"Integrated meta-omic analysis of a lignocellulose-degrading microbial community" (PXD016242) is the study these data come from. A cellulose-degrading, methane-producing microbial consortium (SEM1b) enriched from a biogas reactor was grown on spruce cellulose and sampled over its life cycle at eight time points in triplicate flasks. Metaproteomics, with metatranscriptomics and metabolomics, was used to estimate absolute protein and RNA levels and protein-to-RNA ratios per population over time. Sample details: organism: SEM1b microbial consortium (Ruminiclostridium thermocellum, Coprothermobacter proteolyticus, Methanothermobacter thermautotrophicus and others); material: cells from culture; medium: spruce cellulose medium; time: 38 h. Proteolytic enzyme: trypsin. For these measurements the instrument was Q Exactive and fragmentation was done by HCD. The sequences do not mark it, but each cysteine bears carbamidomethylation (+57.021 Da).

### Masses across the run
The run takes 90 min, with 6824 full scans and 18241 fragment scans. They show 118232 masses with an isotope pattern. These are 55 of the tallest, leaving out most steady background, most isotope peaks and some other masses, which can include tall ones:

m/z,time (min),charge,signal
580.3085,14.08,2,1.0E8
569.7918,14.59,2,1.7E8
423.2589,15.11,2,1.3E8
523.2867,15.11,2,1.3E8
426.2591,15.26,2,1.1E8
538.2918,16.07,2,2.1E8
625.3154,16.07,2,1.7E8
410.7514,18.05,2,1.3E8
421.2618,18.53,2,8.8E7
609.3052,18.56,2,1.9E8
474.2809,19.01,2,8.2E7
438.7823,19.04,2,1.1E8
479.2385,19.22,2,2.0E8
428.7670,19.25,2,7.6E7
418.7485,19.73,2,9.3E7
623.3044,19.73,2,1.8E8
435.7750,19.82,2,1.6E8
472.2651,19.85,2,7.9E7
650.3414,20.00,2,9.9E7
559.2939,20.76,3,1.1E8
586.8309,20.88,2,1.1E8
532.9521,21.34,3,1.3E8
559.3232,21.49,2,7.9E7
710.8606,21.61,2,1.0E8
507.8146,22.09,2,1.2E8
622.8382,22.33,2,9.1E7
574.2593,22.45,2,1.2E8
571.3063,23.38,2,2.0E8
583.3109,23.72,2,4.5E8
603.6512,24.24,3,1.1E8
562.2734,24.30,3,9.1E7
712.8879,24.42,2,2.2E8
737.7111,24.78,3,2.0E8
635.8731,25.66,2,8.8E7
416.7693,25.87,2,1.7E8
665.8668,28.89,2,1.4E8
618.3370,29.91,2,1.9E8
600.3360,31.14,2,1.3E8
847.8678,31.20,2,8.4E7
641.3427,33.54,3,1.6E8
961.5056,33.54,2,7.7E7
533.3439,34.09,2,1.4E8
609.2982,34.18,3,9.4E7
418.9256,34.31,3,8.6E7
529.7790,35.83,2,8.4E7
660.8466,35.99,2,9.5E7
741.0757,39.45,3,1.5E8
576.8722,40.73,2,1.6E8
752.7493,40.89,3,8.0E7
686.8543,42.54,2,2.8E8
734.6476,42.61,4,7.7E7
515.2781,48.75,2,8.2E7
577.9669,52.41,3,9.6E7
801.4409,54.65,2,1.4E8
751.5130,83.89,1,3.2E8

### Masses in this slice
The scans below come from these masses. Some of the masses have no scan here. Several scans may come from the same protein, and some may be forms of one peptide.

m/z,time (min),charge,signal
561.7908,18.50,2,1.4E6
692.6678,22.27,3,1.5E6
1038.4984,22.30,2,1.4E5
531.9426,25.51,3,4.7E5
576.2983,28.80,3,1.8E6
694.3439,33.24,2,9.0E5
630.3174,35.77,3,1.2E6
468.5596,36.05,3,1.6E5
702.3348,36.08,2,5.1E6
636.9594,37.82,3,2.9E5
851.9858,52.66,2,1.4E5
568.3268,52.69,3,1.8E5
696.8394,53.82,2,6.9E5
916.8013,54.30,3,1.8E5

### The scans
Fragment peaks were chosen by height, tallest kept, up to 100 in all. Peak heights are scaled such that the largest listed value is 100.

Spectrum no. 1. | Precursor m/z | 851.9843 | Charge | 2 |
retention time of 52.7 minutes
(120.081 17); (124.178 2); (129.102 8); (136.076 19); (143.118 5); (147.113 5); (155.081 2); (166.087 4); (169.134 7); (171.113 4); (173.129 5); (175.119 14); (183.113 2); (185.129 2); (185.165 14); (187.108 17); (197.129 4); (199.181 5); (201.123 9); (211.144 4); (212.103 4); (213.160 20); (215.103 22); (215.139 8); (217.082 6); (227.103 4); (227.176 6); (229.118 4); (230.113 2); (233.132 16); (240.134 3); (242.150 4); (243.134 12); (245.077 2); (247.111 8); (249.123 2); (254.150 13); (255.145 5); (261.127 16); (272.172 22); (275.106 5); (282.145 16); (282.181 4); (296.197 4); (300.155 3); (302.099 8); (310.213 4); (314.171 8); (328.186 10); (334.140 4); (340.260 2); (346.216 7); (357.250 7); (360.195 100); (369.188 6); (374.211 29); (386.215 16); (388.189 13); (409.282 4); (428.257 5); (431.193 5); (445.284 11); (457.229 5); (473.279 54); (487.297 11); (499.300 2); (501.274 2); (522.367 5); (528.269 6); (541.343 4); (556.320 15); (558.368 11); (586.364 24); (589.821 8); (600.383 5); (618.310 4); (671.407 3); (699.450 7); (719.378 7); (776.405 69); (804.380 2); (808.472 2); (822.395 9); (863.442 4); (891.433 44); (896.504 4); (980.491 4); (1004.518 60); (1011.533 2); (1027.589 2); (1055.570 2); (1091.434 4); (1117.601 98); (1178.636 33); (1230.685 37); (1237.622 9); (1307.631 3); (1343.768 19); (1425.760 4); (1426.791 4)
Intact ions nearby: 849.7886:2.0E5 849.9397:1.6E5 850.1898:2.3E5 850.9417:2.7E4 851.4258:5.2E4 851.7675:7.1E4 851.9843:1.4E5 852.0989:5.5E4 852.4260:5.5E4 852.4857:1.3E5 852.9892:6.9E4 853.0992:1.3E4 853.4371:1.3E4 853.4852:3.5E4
Sequences that fit:
1. LVM(ox)LIILDGYGINPR 99%
Annotated peaks:
175.119 → y1
272.172 → y2
386.215 → y3
499.300 → y4
556.320 → y5
719.378 → y6
776.405 → y7
891.433 → y8
1004.518 → y9
1117.601 → y10
1230.685 → y11
1343.768 → y12
213.160 → b2
360.195 → b3
473.279 → b4
586.364 → b5
699.450 → b6
255.145 → y2-NH3
369.188 → y3-NH3
296.197 → b3-CH4SO
409.282 → b4-CH4SO
522.367 → b5-CH4SO
185.165 → a2
445.284 → a4
558.368 → a5
143.118 → internal GI-CO
171.113 → internal GI
199.181 → internal LI-CO
201.123 → internal LD-CO
212.103 → internal NP
227.176 → internal LI
229.118 → internal LD
233.132 → internal M(ox)L-CO
247.111 → internal VM(ox)
261.127 → internal M(ox)L
340.260 → internal LII
374.211 → internal M(ox)LI
487.297 → internal M(ox)LII
136.076 → imm. Y

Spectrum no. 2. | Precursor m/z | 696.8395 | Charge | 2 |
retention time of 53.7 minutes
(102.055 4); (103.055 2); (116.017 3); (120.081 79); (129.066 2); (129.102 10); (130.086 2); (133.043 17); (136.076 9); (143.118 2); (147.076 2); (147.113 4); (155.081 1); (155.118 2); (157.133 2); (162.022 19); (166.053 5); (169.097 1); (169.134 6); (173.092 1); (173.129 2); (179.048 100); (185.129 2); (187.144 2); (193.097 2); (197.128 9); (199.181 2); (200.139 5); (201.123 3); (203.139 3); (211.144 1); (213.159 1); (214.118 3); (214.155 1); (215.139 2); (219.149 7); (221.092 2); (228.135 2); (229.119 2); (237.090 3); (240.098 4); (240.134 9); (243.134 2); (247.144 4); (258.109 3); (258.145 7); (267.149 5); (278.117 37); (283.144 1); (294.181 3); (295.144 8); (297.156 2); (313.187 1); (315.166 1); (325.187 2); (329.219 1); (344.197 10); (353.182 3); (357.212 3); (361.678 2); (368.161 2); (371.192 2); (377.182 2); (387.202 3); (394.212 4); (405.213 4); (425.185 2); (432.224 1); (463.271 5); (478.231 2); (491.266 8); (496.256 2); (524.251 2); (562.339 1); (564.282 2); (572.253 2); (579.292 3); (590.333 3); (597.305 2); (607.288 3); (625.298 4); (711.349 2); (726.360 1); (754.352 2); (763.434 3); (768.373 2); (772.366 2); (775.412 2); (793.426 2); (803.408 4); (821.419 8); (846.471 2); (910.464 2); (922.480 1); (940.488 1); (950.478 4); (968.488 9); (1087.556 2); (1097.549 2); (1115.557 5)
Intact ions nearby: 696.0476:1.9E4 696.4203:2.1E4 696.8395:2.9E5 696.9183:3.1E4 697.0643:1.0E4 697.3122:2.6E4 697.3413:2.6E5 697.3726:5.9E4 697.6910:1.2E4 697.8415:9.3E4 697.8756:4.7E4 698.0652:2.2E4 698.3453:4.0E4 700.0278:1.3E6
Sequences that fit:
1. EKGYFPVFFVC 99%
Annotated peaks:
179.048 → y1
278.117 → y2
425.185 → y3
572.253 → y4
768.373 → y6
258.145 → b2
315.166 → b3
478.231 → b4
625.298 → b5
361.678 → b6²⁺
821.419 → b7
968.488 → b8
1115.557 → b9
240.134 → b2-H2O
297.156 → b3-H2O
607.288 → b5-H2O
803.408 → b7-H2O
950.478 → b8-H2O
1097.549 → b9-H2O
102.055 → a1
597.305 → a5
793.426 → a7
940.488 → a8
1087.556 → a9
169.134 → internal PV-CO
193.097 → internal GY-CO
197.128 → internal PV
219.149 → internal VF-CO
221.092 → internal GY
247.144 → internal VF
267.149 → internal FF-CO
295.144 → internal FF
344.197 → internal FPV
368.161 → internal GYF
394.212 → internal VFF
491.266 → internal FPVF
496.256 → internal KGYF
590.333 → internal PVFFV
120.081 → imm. F
133.043 → imm. C(cam)
136.076 → imm. Y

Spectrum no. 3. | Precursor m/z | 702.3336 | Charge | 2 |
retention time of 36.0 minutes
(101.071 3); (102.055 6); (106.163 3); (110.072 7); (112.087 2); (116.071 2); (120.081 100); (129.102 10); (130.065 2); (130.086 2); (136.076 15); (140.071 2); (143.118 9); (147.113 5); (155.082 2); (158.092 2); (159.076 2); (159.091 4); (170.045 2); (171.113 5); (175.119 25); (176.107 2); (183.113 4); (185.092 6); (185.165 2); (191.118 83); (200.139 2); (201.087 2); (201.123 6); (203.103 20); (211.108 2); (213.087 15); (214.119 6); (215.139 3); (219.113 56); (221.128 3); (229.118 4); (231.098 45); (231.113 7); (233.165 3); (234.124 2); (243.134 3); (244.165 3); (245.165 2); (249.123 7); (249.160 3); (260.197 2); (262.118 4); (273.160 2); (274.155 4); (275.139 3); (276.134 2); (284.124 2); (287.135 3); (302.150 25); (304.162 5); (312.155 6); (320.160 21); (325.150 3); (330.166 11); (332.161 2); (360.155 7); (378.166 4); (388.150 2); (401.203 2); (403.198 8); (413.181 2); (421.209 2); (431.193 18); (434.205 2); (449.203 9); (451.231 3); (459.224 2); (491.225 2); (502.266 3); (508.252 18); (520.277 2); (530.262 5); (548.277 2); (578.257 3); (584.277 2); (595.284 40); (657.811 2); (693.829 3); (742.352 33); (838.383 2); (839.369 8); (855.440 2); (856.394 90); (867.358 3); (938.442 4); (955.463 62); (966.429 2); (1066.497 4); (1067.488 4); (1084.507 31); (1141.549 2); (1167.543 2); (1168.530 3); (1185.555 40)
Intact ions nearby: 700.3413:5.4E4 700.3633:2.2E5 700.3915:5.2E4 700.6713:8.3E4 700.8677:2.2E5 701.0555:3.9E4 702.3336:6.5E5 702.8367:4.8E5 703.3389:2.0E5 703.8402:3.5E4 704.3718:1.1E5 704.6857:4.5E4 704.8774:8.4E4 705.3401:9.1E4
Sequences that fit:
1. AFTEVNFSGFER 99%
Annotated peaks:
175.119 → y1
304.162 → y2
451.231 → y3
508.252 → y4
595.284 → y5
742.352 → y6
856.394 → y7
955.463 → y8
1084.507 → y9
1185.555 → y10
219.113 → b2
320.160 → b3
449.203 → b4
548.277 → b5
158.092 → y1-NH3
287.135 → y2-NH3
434.205 → y3-NH3
491.225 → y4-NH3
578.257 → y5-NH3
838.383 → y7-H2O
839.369 → y7-NH3
938.442 → y8-NH3
1066.497 → y9-H2O
1067.488 → y9-NH3
1167.543 → y10-H2O
1168.530 → y10-NH3
584.277 → y10-H2O²⁺
657.811 → y11-H2O²⁺
302.150 → b3-H2O
431.193 → b4-H2O
530.262 → b5-H2O
191.118 → a2
421.209 → a4
520.277 → a5
201.123 → internal EV-CO
203.103 → internal TE-CO
211.108 → internal EV-H2O
213.087 → internal TE-H2O
214.119 → internal VN
221.128 → internal FT-CO
229.118 → internal EV
231.098 → internal TE
231.113 → internal FT-H2O
234.124 → internal NF-CO
249.123 → internal FT
262.118 → internal NF
312.155 → internal TEV-H2O
330.166 → internal TEV
360.155 → internal FTE-H2O
378.166 → internal FTE
102.055 → imm. E
112.087 → imm. R-NH3
120.081 → imm. F

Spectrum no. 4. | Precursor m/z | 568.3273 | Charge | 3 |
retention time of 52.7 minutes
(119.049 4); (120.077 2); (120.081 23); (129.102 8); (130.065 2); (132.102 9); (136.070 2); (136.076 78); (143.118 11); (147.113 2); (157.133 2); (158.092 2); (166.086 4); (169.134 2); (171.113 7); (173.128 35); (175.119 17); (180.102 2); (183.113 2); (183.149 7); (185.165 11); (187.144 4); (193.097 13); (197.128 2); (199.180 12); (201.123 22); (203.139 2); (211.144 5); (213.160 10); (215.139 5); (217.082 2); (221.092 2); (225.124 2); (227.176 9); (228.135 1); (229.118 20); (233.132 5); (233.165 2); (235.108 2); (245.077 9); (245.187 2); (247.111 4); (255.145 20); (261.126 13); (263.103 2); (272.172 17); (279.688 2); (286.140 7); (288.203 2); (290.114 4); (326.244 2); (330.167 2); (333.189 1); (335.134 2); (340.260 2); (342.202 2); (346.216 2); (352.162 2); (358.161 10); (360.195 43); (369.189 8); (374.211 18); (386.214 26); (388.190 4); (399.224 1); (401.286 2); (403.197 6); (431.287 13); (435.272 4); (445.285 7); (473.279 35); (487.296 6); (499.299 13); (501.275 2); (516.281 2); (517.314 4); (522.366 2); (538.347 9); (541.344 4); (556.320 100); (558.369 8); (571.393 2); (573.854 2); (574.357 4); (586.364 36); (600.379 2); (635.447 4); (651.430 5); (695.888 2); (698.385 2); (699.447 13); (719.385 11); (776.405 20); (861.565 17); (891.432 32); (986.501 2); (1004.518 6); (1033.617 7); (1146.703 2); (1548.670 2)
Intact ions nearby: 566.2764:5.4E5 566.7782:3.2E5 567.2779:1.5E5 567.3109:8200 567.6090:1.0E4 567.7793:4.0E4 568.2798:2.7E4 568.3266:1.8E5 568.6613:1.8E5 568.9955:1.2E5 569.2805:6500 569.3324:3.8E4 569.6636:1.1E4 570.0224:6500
Same neutral mass as scan 1, in a different charge state and at about the same time. Recurring here: that scan's y2, y3, y4, y5, y6, y7, y8 and y9.
Sequences that fit:
1. LVM(ox)LIILDGYGINPR 99%
Annotated peaks:
175.119 → y1
272.172 → y2
386.214 → y3
499.299 → y4
556.320 → y5
719.385 → y6
776.405 → y7
891.432 → y8
1004.518 → y9
213.160 → b2
360.195 → b3
473.279 → b4
586.364 → b5
699.447 → b6
158.092 → y1-NH3
255.145 → y2-NH3
369.189 → y3-NH3
986.501 → y9-H2O
522.366 → b5-CH4SO
635.447 → b6-CH4SO
185.165 → a2
445.285 → a4
558.369 → a5
143.118 → internal GI-CO
171.113 → internal GI
193.097 → internal GY-CO
199.180 → internal LI-CO
201.123 → internal LD-CO
221.092 → internal GY
227.176 → internal LI
228.135 → internal IN
229.118 → internal LD
233.132 → internal M(ox)L-CO
247.111 → internal VM(ox)
261.126 → internal M(ox)L
286.140 → internal LDG
340.260 → internal LII
342.202 → internal ILD
374.211 → internal M(ox)LI
399.224 → internal ILDG
487.296 → internal M(ox)LII
136.076 → imm. Y

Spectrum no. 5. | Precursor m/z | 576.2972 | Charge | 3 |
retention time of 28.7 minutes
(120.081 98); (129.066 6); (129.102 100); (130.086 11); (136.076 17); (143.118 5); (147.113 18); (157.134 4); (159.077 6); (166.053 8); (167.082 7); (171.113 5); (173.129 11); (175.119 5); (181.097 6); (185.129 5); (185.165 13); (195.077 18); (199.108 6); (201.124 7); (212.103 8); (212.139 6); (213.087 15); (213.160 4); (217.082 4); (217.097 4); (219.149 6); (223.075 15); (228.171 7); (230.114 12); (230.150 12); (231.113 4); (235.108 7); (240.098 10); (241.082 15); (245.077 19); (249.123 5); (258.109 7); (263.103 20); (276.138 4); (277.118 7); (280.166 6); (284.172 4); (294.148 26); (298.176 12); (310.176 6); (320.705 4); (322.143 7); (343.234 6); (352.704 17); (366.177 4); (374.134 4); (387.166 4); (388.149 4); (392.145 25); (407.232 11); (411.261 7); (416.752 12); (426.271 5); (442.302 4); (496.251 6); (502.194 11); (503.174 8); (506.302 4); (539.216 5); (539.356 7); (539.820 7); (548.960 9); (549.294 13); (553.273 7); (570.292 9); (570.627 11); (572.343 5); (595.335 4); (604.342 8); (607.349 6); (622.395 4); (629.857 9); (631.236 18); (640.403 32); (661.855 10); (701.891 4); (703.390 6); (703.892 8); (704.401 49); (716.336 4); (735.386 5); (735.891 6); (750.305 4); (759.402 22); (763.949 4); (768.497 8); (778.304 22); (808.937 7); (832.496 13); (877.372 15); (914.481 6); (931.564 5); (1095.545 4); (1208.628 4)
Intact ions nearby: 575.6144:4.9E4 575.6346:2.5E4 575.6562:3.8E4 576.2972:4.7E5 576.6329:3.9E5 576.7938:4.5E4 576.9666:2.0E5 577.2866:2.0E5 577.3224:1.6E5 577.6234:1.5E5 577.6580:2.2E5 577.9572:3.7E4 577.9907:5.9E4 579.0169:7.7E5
Sequences that fit:
1. QEFDEFVKPTVIM(ox)K 99%
Annotated peaks:
147.113 → y1
294.148 → y2
407.232 → y3
506.302 → y4
607.349 → y5
704.401 → y6
352.704 → y6²⁺
832.496 → y7
416.752 → y7²⁺
931.564 → y8
539.820 → y9²⁺
604.342 → y10²⁺
661.855 → y11²⁺
735.386 → y12²⁺
258.109 → b2
129.102 → y1-H2O
130.086 → y1-NH3
230.150 → y2-CH4SO
276.138 → y2-H2O
277.118 → y2-NH3
343.234 → y3-CH4SO
442.302 → y4-CH4SO
640.403 → y6-CH4SO
320.705 → y6-CH4SO²⁺
768.497 → y7-CH4SO
572.343 → y10-CH4SO²⁺
595.335 → y10-H2O²⁺
629.857 → y11-CH4SO²⁺
703.390 → y12-CH4SO²⁺
240.098 → b2-H2O
241.082 → b2-NH3
387.166 → b3-H2O
388.149 → b3-NH3
502.194 → b4-H2O
503.174 → b4-NH3
631.236 → b5-H2O
778.304 → b6-H2O
877.372 → b7-H2O
230.114 → a2
570.292 → precursor-H2O³⁺
171.113 → internal PT-CO
173.129 → internal TV-CO
181.097 → internal PT-H2O
185.165 → internal VI-CO
199.108 → internal PT
201.124 → internal TV
213.160 → internal VI
217.082 → internal DE-CO
228.171 → internal VK
235.108 → internal FD-CO
245.077 → internal DE
263.103 → internal FD
280.166 → internal PTV-H2O
298.176 → internal PTV
374.134 → internal EFD-H2O
392.145 → internal EFD
411.261 → internal PTVI
426.271 → internal VKPT
539.216 → internal FDEF
120.081 → imm. F
570.627 → precursor-H2O³⁺ iso1
703.892 → y12-CH4SO²⁺ iso1
735.891 → y12²⁺ iso1
Probable co-eluting peptide: DHIIVSDDLYGGTYR (3+), giving y1 175.119, b3 366.177, y4 496.251, y5 553.273, y6 716.336

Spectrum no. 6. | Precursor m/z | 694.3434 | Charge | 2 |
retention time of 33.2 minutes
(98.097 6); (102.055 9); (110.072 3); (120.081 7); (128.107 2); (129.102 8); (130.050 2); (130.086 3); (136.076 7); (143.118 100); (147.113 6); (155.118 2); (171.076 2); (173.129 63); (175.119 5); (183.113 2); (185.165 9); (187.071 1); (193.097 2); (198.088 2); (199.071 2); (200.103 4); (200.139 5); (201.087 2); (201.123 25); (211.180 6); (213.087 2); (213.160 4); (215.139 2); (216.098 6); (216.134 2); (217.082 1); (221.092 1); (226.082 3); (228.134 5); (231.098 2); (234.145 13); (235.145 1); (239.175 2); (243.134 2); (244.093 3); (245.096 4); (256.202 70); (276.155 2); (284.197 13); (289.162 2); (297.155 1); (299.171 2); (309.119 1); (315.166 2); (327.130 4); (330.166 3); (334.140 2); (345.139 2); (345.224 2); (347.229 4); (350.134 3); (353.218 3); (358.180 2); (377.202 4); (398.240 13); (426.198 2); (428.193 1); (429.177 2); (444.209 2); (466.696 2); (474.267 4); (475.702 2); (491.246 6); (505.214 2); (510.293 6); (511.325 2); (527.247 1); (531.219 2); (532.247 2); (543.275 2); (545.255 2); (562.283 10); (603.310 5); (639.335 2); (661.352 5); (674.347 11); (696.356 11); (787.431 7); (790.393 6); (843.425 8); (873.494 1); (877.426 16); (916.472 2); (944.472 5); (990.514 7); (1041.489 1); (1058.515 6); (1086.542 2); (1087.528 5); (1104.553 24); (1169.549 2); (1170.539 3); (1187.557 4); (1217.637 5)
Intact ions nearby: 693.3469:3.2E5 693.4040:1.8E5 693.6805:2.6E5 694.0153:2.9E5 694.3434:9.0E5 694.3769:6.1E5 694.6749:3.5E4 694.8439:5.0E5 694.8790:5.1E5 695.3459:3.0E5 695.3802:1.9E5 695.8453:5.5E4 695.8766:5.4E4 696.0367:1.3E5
Sequences that fit:
1. SLENTFGEYISK 99%
Annotated peaks:
147.113 → y1
234.145 → y2
347.229 → y3
510.293 → y4
639.335 → y5
696.356 → y6
843.425 → y7
944.472 → y8
1058.515 → y9
1187.557 → y10
201.123 → b2
330.166 → b3
444.209 → b4
545.255 → b5
129.102 → y1-H2O
130.086 → y1-NH3
216.134 → y2-H2O
1041.489 → y9-NH3
1169.549 → y10-H2O
1170.539 → y10-NH3
183.113 → b2-H2O
426.198 → b4-H2O
527.247 → b5-H2O
173.129 → a2
327.130 → internal ENT-H2O
334.140 → internal FGE
345.139 → internal ENT
350.134 → internal GEY
102.055 → imm. E
120.081 → imm. F
136.076 → imm. Y

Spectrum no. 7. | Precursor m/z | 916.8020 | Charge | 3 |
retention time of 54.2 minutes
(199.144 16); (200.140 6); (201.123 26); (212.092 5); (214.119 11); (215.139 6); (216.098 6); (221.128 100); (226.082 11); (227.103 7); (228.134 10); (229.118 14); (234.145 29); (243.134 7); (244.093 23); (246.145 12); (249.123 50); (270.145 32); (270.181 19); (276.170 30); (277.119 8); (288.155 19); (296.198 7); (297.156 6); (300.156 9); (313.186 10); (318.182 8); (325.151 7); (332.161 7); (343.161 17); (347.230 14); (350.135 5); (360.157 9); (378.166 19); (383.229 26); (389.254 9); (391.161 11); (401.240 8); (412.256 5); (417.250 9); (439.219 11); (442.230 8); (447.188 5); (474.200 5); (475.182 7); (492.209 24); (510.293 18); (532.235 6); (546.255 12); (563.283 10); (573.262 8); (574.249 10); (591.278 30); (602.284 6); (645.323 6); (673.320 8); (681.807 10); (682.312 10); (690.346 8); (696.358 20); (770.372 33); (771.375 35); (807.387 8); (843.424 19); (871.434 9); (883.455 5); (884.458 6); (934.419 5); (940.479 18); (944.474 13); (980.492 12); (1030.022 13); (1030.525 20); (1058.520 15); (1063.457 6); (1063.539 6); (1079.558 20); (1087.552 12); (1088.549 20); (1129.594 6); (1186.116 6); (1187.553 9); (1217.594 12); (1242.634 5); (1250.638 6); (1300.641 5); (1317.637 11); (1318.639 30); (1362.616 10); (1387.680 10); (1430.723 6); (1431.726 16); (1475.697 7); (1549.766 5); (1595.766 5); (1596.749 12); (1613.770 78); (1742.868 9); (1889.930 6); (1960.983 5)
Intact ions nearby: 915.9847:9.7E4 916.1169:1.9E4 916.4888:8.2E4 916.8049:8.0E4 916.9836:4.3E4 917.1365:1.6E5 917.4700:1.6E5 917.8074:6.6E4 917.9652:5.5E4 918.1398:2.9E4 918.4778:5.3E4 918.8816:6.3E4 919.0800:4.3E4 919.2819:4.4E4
Relative to scan 6, the neutral mass is about 1360.71 Da heavier. Shared peaks include that scan's y2, y3, y4, y6, y7, y8, y9 and y10.
Sequences that fit:
1. TFENVVVAFKPESLENTFGEYISK 99%
Annotated peaks:
234.145 → y2
347.230 → y3
510.293 → y4
696.358 → y6
843.424 → y7
944.474 → y8
1058.520 → y9
1187.553 → y10
1300.641 → y11
1387.680 → y12
1613.770 → y14
807.387 → y14²⁺
871.434 → y15²⁺
980.492 → y17²⁺
1030.022 → y18²⁺
1079.558 → y19²⁺
1186.116 → y21²⁺
1250.638 → y22²⁺
249.123 → b2
378.166 → b3
492.209 → b4
591.278 → b5
690.346 → b6
1595.766 → y14-H2O
1596.749 → y14-NH3
360.157 → b3-H2O
474.200 → b4-H2O
475.182 → b4-NH3
573.262 → b5-H2O
574.249 → b5-NH3
673.320 → b6-NH3
1430.723 → b13-H2O
1431.726 → b13-NH3
221.128 → a2
563.283 → a5
199.144 → internal VV
201.123 → internal SL
214.119 → internal NV
215.139 → internal LE-CO
216.098 → internal NT
226.082 → internal EN-H2O
227.103 → internal PE
243.134 → internal LE
244.093 → internal EN
270.181 → internal VVA
276.170 → internal FK
277.119 → internal FE
313.186 → internal NVV
318.182 → internal VAF
325.151 → internal ENV-H2O
343.161 → internal ENV
350.135 → internal GEY
391.161 → internal FEN
412.256 → internal NVVV
417.250 → internal VVAF
442.230 → internal ENVV
1030.525 → y18²⁺ iso1

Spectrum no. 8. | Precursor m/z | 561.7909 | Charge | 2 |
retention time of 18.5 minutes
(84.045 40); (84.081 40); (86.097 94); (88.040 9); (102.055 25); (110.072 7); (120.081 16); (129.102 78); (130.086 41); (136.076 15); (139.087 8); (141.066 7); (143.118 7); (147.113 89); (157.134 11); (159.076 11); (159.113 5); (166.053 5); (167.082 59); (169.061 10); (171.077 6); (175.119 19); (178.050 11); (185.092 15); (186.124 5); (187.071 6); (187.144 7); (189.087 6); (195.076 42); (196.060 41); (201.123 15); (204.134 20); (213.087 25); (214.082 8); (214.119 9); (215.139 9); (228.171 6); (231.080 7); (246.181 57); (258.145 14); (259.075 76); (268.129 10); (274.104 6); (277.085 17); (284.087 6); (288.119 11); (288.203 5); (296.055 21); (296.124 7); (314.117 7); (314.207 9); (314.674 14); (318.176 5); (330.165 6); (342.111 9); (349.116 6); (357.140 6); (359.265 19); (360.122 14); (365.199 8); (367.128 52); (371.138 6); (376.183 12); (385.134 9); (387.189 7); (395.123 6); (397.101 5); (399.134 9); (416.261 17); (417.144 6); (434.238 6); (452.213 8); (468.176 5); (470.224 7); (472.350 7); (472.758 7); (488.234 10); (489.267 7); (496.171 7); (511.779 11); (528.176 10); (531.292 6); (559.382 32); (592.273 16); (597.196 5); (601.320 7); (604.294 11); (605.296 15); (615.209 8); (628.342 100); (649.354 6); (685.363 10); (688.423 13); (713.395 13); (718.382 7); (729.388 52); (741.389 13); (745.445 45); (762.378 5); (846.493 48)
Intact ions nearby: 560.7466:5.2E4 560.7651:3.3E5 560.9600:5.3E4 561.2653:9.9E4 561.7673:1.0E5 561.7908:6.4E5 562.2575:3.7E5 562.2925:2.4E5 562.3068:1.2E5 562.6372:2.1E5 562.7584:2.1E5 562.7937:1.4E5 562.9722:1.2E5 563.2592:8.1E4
Sequences that fit:
1. EM(ox)TGESLIVK 99%
Annotated peaks:
147.113 → y1
246.181 → y2
359.265 → y3
472.350 → y4
559.382 → y5
688.423 → y6
745.445 → y7
846.493 → y8
277.085 → b2
129.102 → y1-H2O
130.086 → y1-NH3
228.171 → y2-H2O
213.087 → b2-CH4SO
259.075 → b2-H2O
360.122 → b3-H2O
417.144 → b4-H2O
102.055 → a1
274.104 → internal GES
288.119 → internal TGE
314.207 → internal SLI
330.165 → internal ESL
387.189 → internal GESL
84.045 → imm. E-H2O
84.081 → imm. K-NH3
86.097 → imm. L/I

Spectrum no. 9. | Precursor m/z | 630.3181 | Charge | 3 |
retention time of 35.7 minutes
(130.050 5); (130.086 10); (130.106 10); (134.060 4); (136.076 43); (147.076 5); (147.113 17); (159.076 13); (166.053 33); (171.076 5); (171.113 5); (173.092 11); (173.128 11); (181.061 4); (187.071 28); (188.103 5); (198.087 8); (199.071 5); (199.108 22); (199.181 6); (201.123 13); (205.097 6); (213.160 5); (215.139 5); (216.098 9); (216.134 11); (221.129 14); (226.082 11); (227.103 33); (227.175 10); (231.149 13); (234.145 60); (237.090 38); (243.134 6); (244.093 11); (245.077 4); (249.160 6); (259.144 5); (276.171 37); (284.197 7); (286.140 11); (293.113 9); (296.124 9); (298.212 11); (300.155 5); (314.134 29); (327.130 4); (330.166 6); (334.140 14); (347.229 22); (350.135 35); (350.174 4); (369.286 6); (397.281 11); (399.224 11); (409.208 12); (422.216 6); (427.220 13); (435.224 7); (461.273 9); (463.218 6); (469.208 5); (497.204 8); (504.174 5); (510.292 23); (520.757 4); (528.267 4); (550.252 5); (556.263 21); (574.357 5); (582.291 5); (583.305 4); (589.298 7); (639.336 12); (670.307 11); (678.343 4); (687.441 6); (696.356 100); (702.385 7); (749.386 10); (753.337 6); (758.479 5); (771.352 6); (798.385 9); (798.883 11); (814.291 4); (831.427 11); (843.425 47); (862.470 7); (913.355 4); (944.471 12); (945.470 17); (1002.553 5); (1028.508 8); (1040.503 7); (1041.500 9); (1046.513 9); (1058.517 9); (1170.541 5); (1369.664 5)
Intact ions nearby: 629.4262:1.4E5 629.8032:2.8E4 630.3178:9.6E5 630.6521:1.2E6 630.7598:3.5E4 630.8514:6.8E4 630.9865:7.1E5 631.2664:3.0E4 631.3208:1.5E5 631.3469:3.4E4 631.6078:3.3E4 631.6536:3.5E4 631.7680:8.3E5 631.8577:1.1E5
Relative to scan 6, the neutral mass is about 501.26 Da heavier. Recurring here: that scan's y2, y3, y4, y5, y6, y7, y8 and y9. Shifted by that mass: that scan's b2 to 702.385 (b6 here), b3 to 831.427 (b7 here), b4 to 945.470 (b8 here), b5 to 1046.513 (b9 here).
Sequences that fit:
1. FKPESLENTFGEYISK 99%
Annotated peaks:
147.113 → y1
234.145 → y2
347.229 → y3
510.292 → y4
639.336 → y5
696.356 → y6
843.425 → y7
422.216 → y7²⁺
944.471 → y8
1058.517 → y9
276.171 → b2
589.298 → b5
702.385 → b6
831.427 → b7
945.470 → b8
1046.513 → b9
130.086 → y1-NH3
216.134 → y2-H2O
678.343 → y6-H2O
1040.503 → y9-H2O
520.757 → y9-H2O²⁺
1170.541 → y10-NH3
1369.664 → y12-H2O
798.385 → y14-H2O²⁺
798.883 → y14-NH3²⁺
259.144 → b2-NH3
1028.508 → b9-H2O
159.076 → internal GE-CO
173.128 → internal SL-CO
187.071 → internal GE
188.103 → internal NT-CO
198.087 → internal NT-H2O
199.108 → internal PE-CO
201.123 → internal SL
205.097 → internal FG
215.139 → internal LE-CO
216.098 → internal NT
226.082 → internal EN-H2O
227.103 → internal PE
243.134 → internal LE
244.093 → internal EN
293.113 → internal EY
296.124 → internal PES-H2O
314.134 → internal PES
330.166 → internal ESL
334.140 → internal FGE
350.135 → internal GEY
427.220 → internal PESL
463.218 → internal GEYI
497.204 → internal FGEY
556.263 → internal PESLE
670.307 → internal PESLEN
136.076 → imm. Y
1041.500 → y9-H2O iso1

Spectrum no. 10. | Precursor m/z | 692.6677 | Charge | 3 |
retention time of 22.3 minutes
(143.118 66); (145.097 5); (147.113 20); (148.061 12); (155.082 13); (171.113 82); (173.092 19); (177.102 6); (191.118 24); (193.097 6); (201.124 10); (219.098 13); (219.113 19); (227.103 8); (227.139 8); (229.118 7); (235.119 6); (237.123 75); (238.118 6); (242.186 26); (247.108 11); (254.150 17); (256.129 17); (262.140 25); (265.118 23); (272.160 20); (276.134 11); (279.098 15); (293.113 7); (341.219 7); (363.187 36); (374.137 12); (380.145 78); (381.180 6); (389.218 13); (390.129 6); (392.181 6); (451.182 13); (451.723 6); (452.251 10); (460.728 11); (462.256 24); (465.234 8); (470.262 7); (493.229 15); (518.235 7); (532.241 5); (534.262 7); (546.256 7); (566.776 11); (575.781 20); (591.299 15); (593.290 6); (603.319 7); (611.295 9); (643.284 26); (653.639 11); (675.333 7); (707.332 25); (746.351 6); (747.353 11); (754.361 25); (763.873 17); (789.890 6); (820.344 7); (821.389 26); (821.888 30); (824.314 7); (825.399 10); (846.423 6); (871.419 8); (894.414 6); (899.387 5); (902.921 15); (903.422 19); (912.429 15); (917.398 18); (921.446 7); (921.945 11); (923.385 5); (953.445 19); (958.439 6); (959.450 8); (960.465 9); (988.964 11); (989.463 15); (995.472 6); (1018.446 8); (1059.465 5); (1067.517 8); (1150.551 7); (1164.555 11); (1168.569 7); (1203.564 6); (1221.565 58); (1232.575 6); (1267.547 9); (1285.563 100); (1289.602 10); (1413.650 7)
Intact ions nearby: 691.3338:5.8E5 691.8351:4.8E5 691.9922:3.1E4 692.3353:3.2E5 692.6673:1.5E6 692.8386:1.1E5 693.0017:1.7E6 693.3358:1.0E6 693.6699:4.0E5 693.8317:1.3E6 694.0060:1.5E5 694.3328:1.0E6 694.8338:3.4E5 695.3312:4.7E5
Sequences that fit:
1. VATYDLKPEM(ox)SAYEVTDK 99%
Annotated peaks:
147.113 → y1
262.140 → y2
363.187 → y3
462.256 → y4
591.299 → y5
754.361 → y6
825.399 → y7
912.429 → y8
1059.465 → y9
1285.563 → y11
643.284 → y11²⁺
1413.650 → y12
707.332 → y12²⁺
763.873 → y13²⁺
821.389 → y14²⁺
902.921 → y15²⁺
953.445 → y16²⁺
988.964 → y17²⁺
171.113 → b2
272.160 → b3
1164.555 → b10
173.092 → y3-H2O²⁺
894.414 → y8-H2O
995.472 → y9-CH4SO
1221.565 → y11-CH4SO
1267.547 → y11-H2O
675.333 → y12-CH4SO²⁺
921.446 → y16-CH4SO²⁺
254.150 → b3-H2O
532.241 → b5-H2O
143.118 → a2
201.124 → internal VT
227.103 → internal PE
229.118 → internal DL
237.123 → internal TY-CO
242.186 → internal LK
247.108 → internal TY-H2O
265.118 → internal TY
279.098 → internal YD
293.113 → internal YE
374.137 → internal PEM(ox)
380.145 → internal TYD
392.181 → internal YDL
451.182 → internal ATYD
493.229 → internal TYDL
821.888 → y14²⁺ iso1
903.422 → y15²⁺ iso1
921.945 → y16-CH4SO²⁺ iso1
989.463 → y17²⁺ iso1

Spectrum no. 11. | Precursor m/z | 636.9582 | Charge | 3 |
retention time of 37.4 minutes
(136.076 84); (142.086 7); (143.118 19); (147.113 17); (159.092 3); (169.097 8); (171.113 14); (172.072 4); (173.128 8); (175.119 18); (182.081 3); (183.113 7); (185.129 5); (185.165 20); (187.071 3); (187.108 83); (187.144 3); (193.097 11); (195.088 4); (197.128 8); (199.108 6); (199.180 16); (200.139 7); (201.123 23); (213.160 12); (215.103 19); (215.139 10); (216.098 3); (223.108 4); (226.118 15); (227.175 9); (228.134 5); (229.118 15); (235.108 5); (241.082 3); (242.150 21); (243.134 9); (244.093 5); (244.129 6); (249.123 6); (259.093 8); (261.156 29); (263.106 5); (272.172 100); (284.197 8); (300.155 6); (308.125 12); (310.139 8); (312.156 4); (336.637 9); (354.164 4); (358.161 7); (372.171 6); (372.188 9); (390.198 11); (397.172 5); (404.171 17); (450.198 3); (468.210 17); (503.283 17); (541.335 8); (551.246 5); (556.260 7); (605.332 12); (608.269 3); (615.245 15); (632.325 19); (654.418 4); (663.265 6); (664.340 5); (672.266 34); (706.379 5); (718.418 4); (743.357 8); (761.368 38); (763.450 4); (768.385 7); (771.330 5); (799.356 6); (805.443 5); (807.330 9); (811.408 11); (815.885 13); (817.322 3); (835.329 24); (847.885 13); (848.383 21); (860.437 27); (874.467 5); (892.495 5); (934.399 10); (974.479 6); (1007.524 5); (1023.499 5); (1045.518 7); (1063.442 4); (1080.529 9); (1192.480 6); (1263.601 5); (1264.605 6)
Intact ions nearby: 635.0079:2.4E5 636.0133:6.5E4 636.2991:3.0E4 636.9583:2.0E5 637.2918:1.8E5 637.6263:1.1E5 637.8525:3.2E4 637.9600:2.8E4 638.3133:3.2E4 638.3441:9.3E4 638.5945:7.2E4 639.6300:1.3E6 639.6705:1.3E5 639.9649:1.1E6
Sequences that fit:
1. DVPPDSAM(ox)GYVEELENK 99%
Annotated peaks:
147.113 → y1
261.156 → y2
390.198 → y3
503.283 → y4
632.325 → y5
761.368 → y6
860.437 → y7
1023.499 → y8
1080.529 → y9
799.356 → y14²⁺
847.885 → y15²⁺
215.103 → b2
312.156 → b3
244.129 → y2-NH3
372.188 → y3-H2O
743.357 → y6-H2O
815.885 → y15-CH4SO²⁺
187.108 → a2
310.139 → internal PPD
358.161 → internal VEE
397.172 → internal PPDS
468.210 → internal PPDSA
615.245 → internal PPDSAM(ox)
136.076 → imm. Y
848.383 → y15²⁺ iso1
Probable co-eluting peptide: EVAYFENFVR (2+), giving y1 175.119, b2 229.118, b3 300.155, y5 664.340, y6 811.408, y7 974.479

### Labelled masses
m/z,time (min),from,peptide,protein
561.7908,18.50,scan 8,EM(ox)TGESLIVK,gpmI
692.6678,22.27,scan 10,VATYDLKPEM(ox)SAYEVTDK,gpmI
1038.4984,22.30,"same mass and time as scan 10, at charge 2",VATYDLKPEM(ox)SAYEVTDK,gpmI
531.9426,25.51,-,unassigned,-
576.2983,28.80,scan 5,QEFDEFVKPTVIM(ox)K,gpmI
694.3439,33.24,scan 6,SLENTFGEYISK,gpmI
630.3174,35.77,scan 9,FKPESLENTFGEYISK,gpmI
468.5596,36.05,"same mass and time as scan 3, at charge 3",AFTEVNFSGFER,gpmI
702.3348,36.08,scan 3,AFTEVNFSGFER,gpmI
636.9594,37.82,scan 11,DVPPDSAM(ox)GYVEELENK,gpmI
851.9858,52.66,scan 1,LVM(ox)LIILDGYGINPR,gpmI
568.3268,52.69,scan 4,LVM(ox)LIILDGYGINPR,gpmI
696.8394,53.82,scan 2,EKGYFPVFFVC,gpmI
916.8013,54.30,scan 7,TFENVVVAFKPESLENTFGEYISK,gpmI

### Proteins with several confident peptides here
- Scans 1, 2, 3, 4, 5, 6, 7, 8, 9, 10 and 11: 10 peptides of 2,3-bisphosphoglycerate-independent phosphoglycerate mutase (gpmI, A3DBQ2, Acetivibrio thermocellus). These scans cover residues 5-19, 154-170, 227-240, 270-292, 299-322, 364-381 and 502-511 of its 511 residues.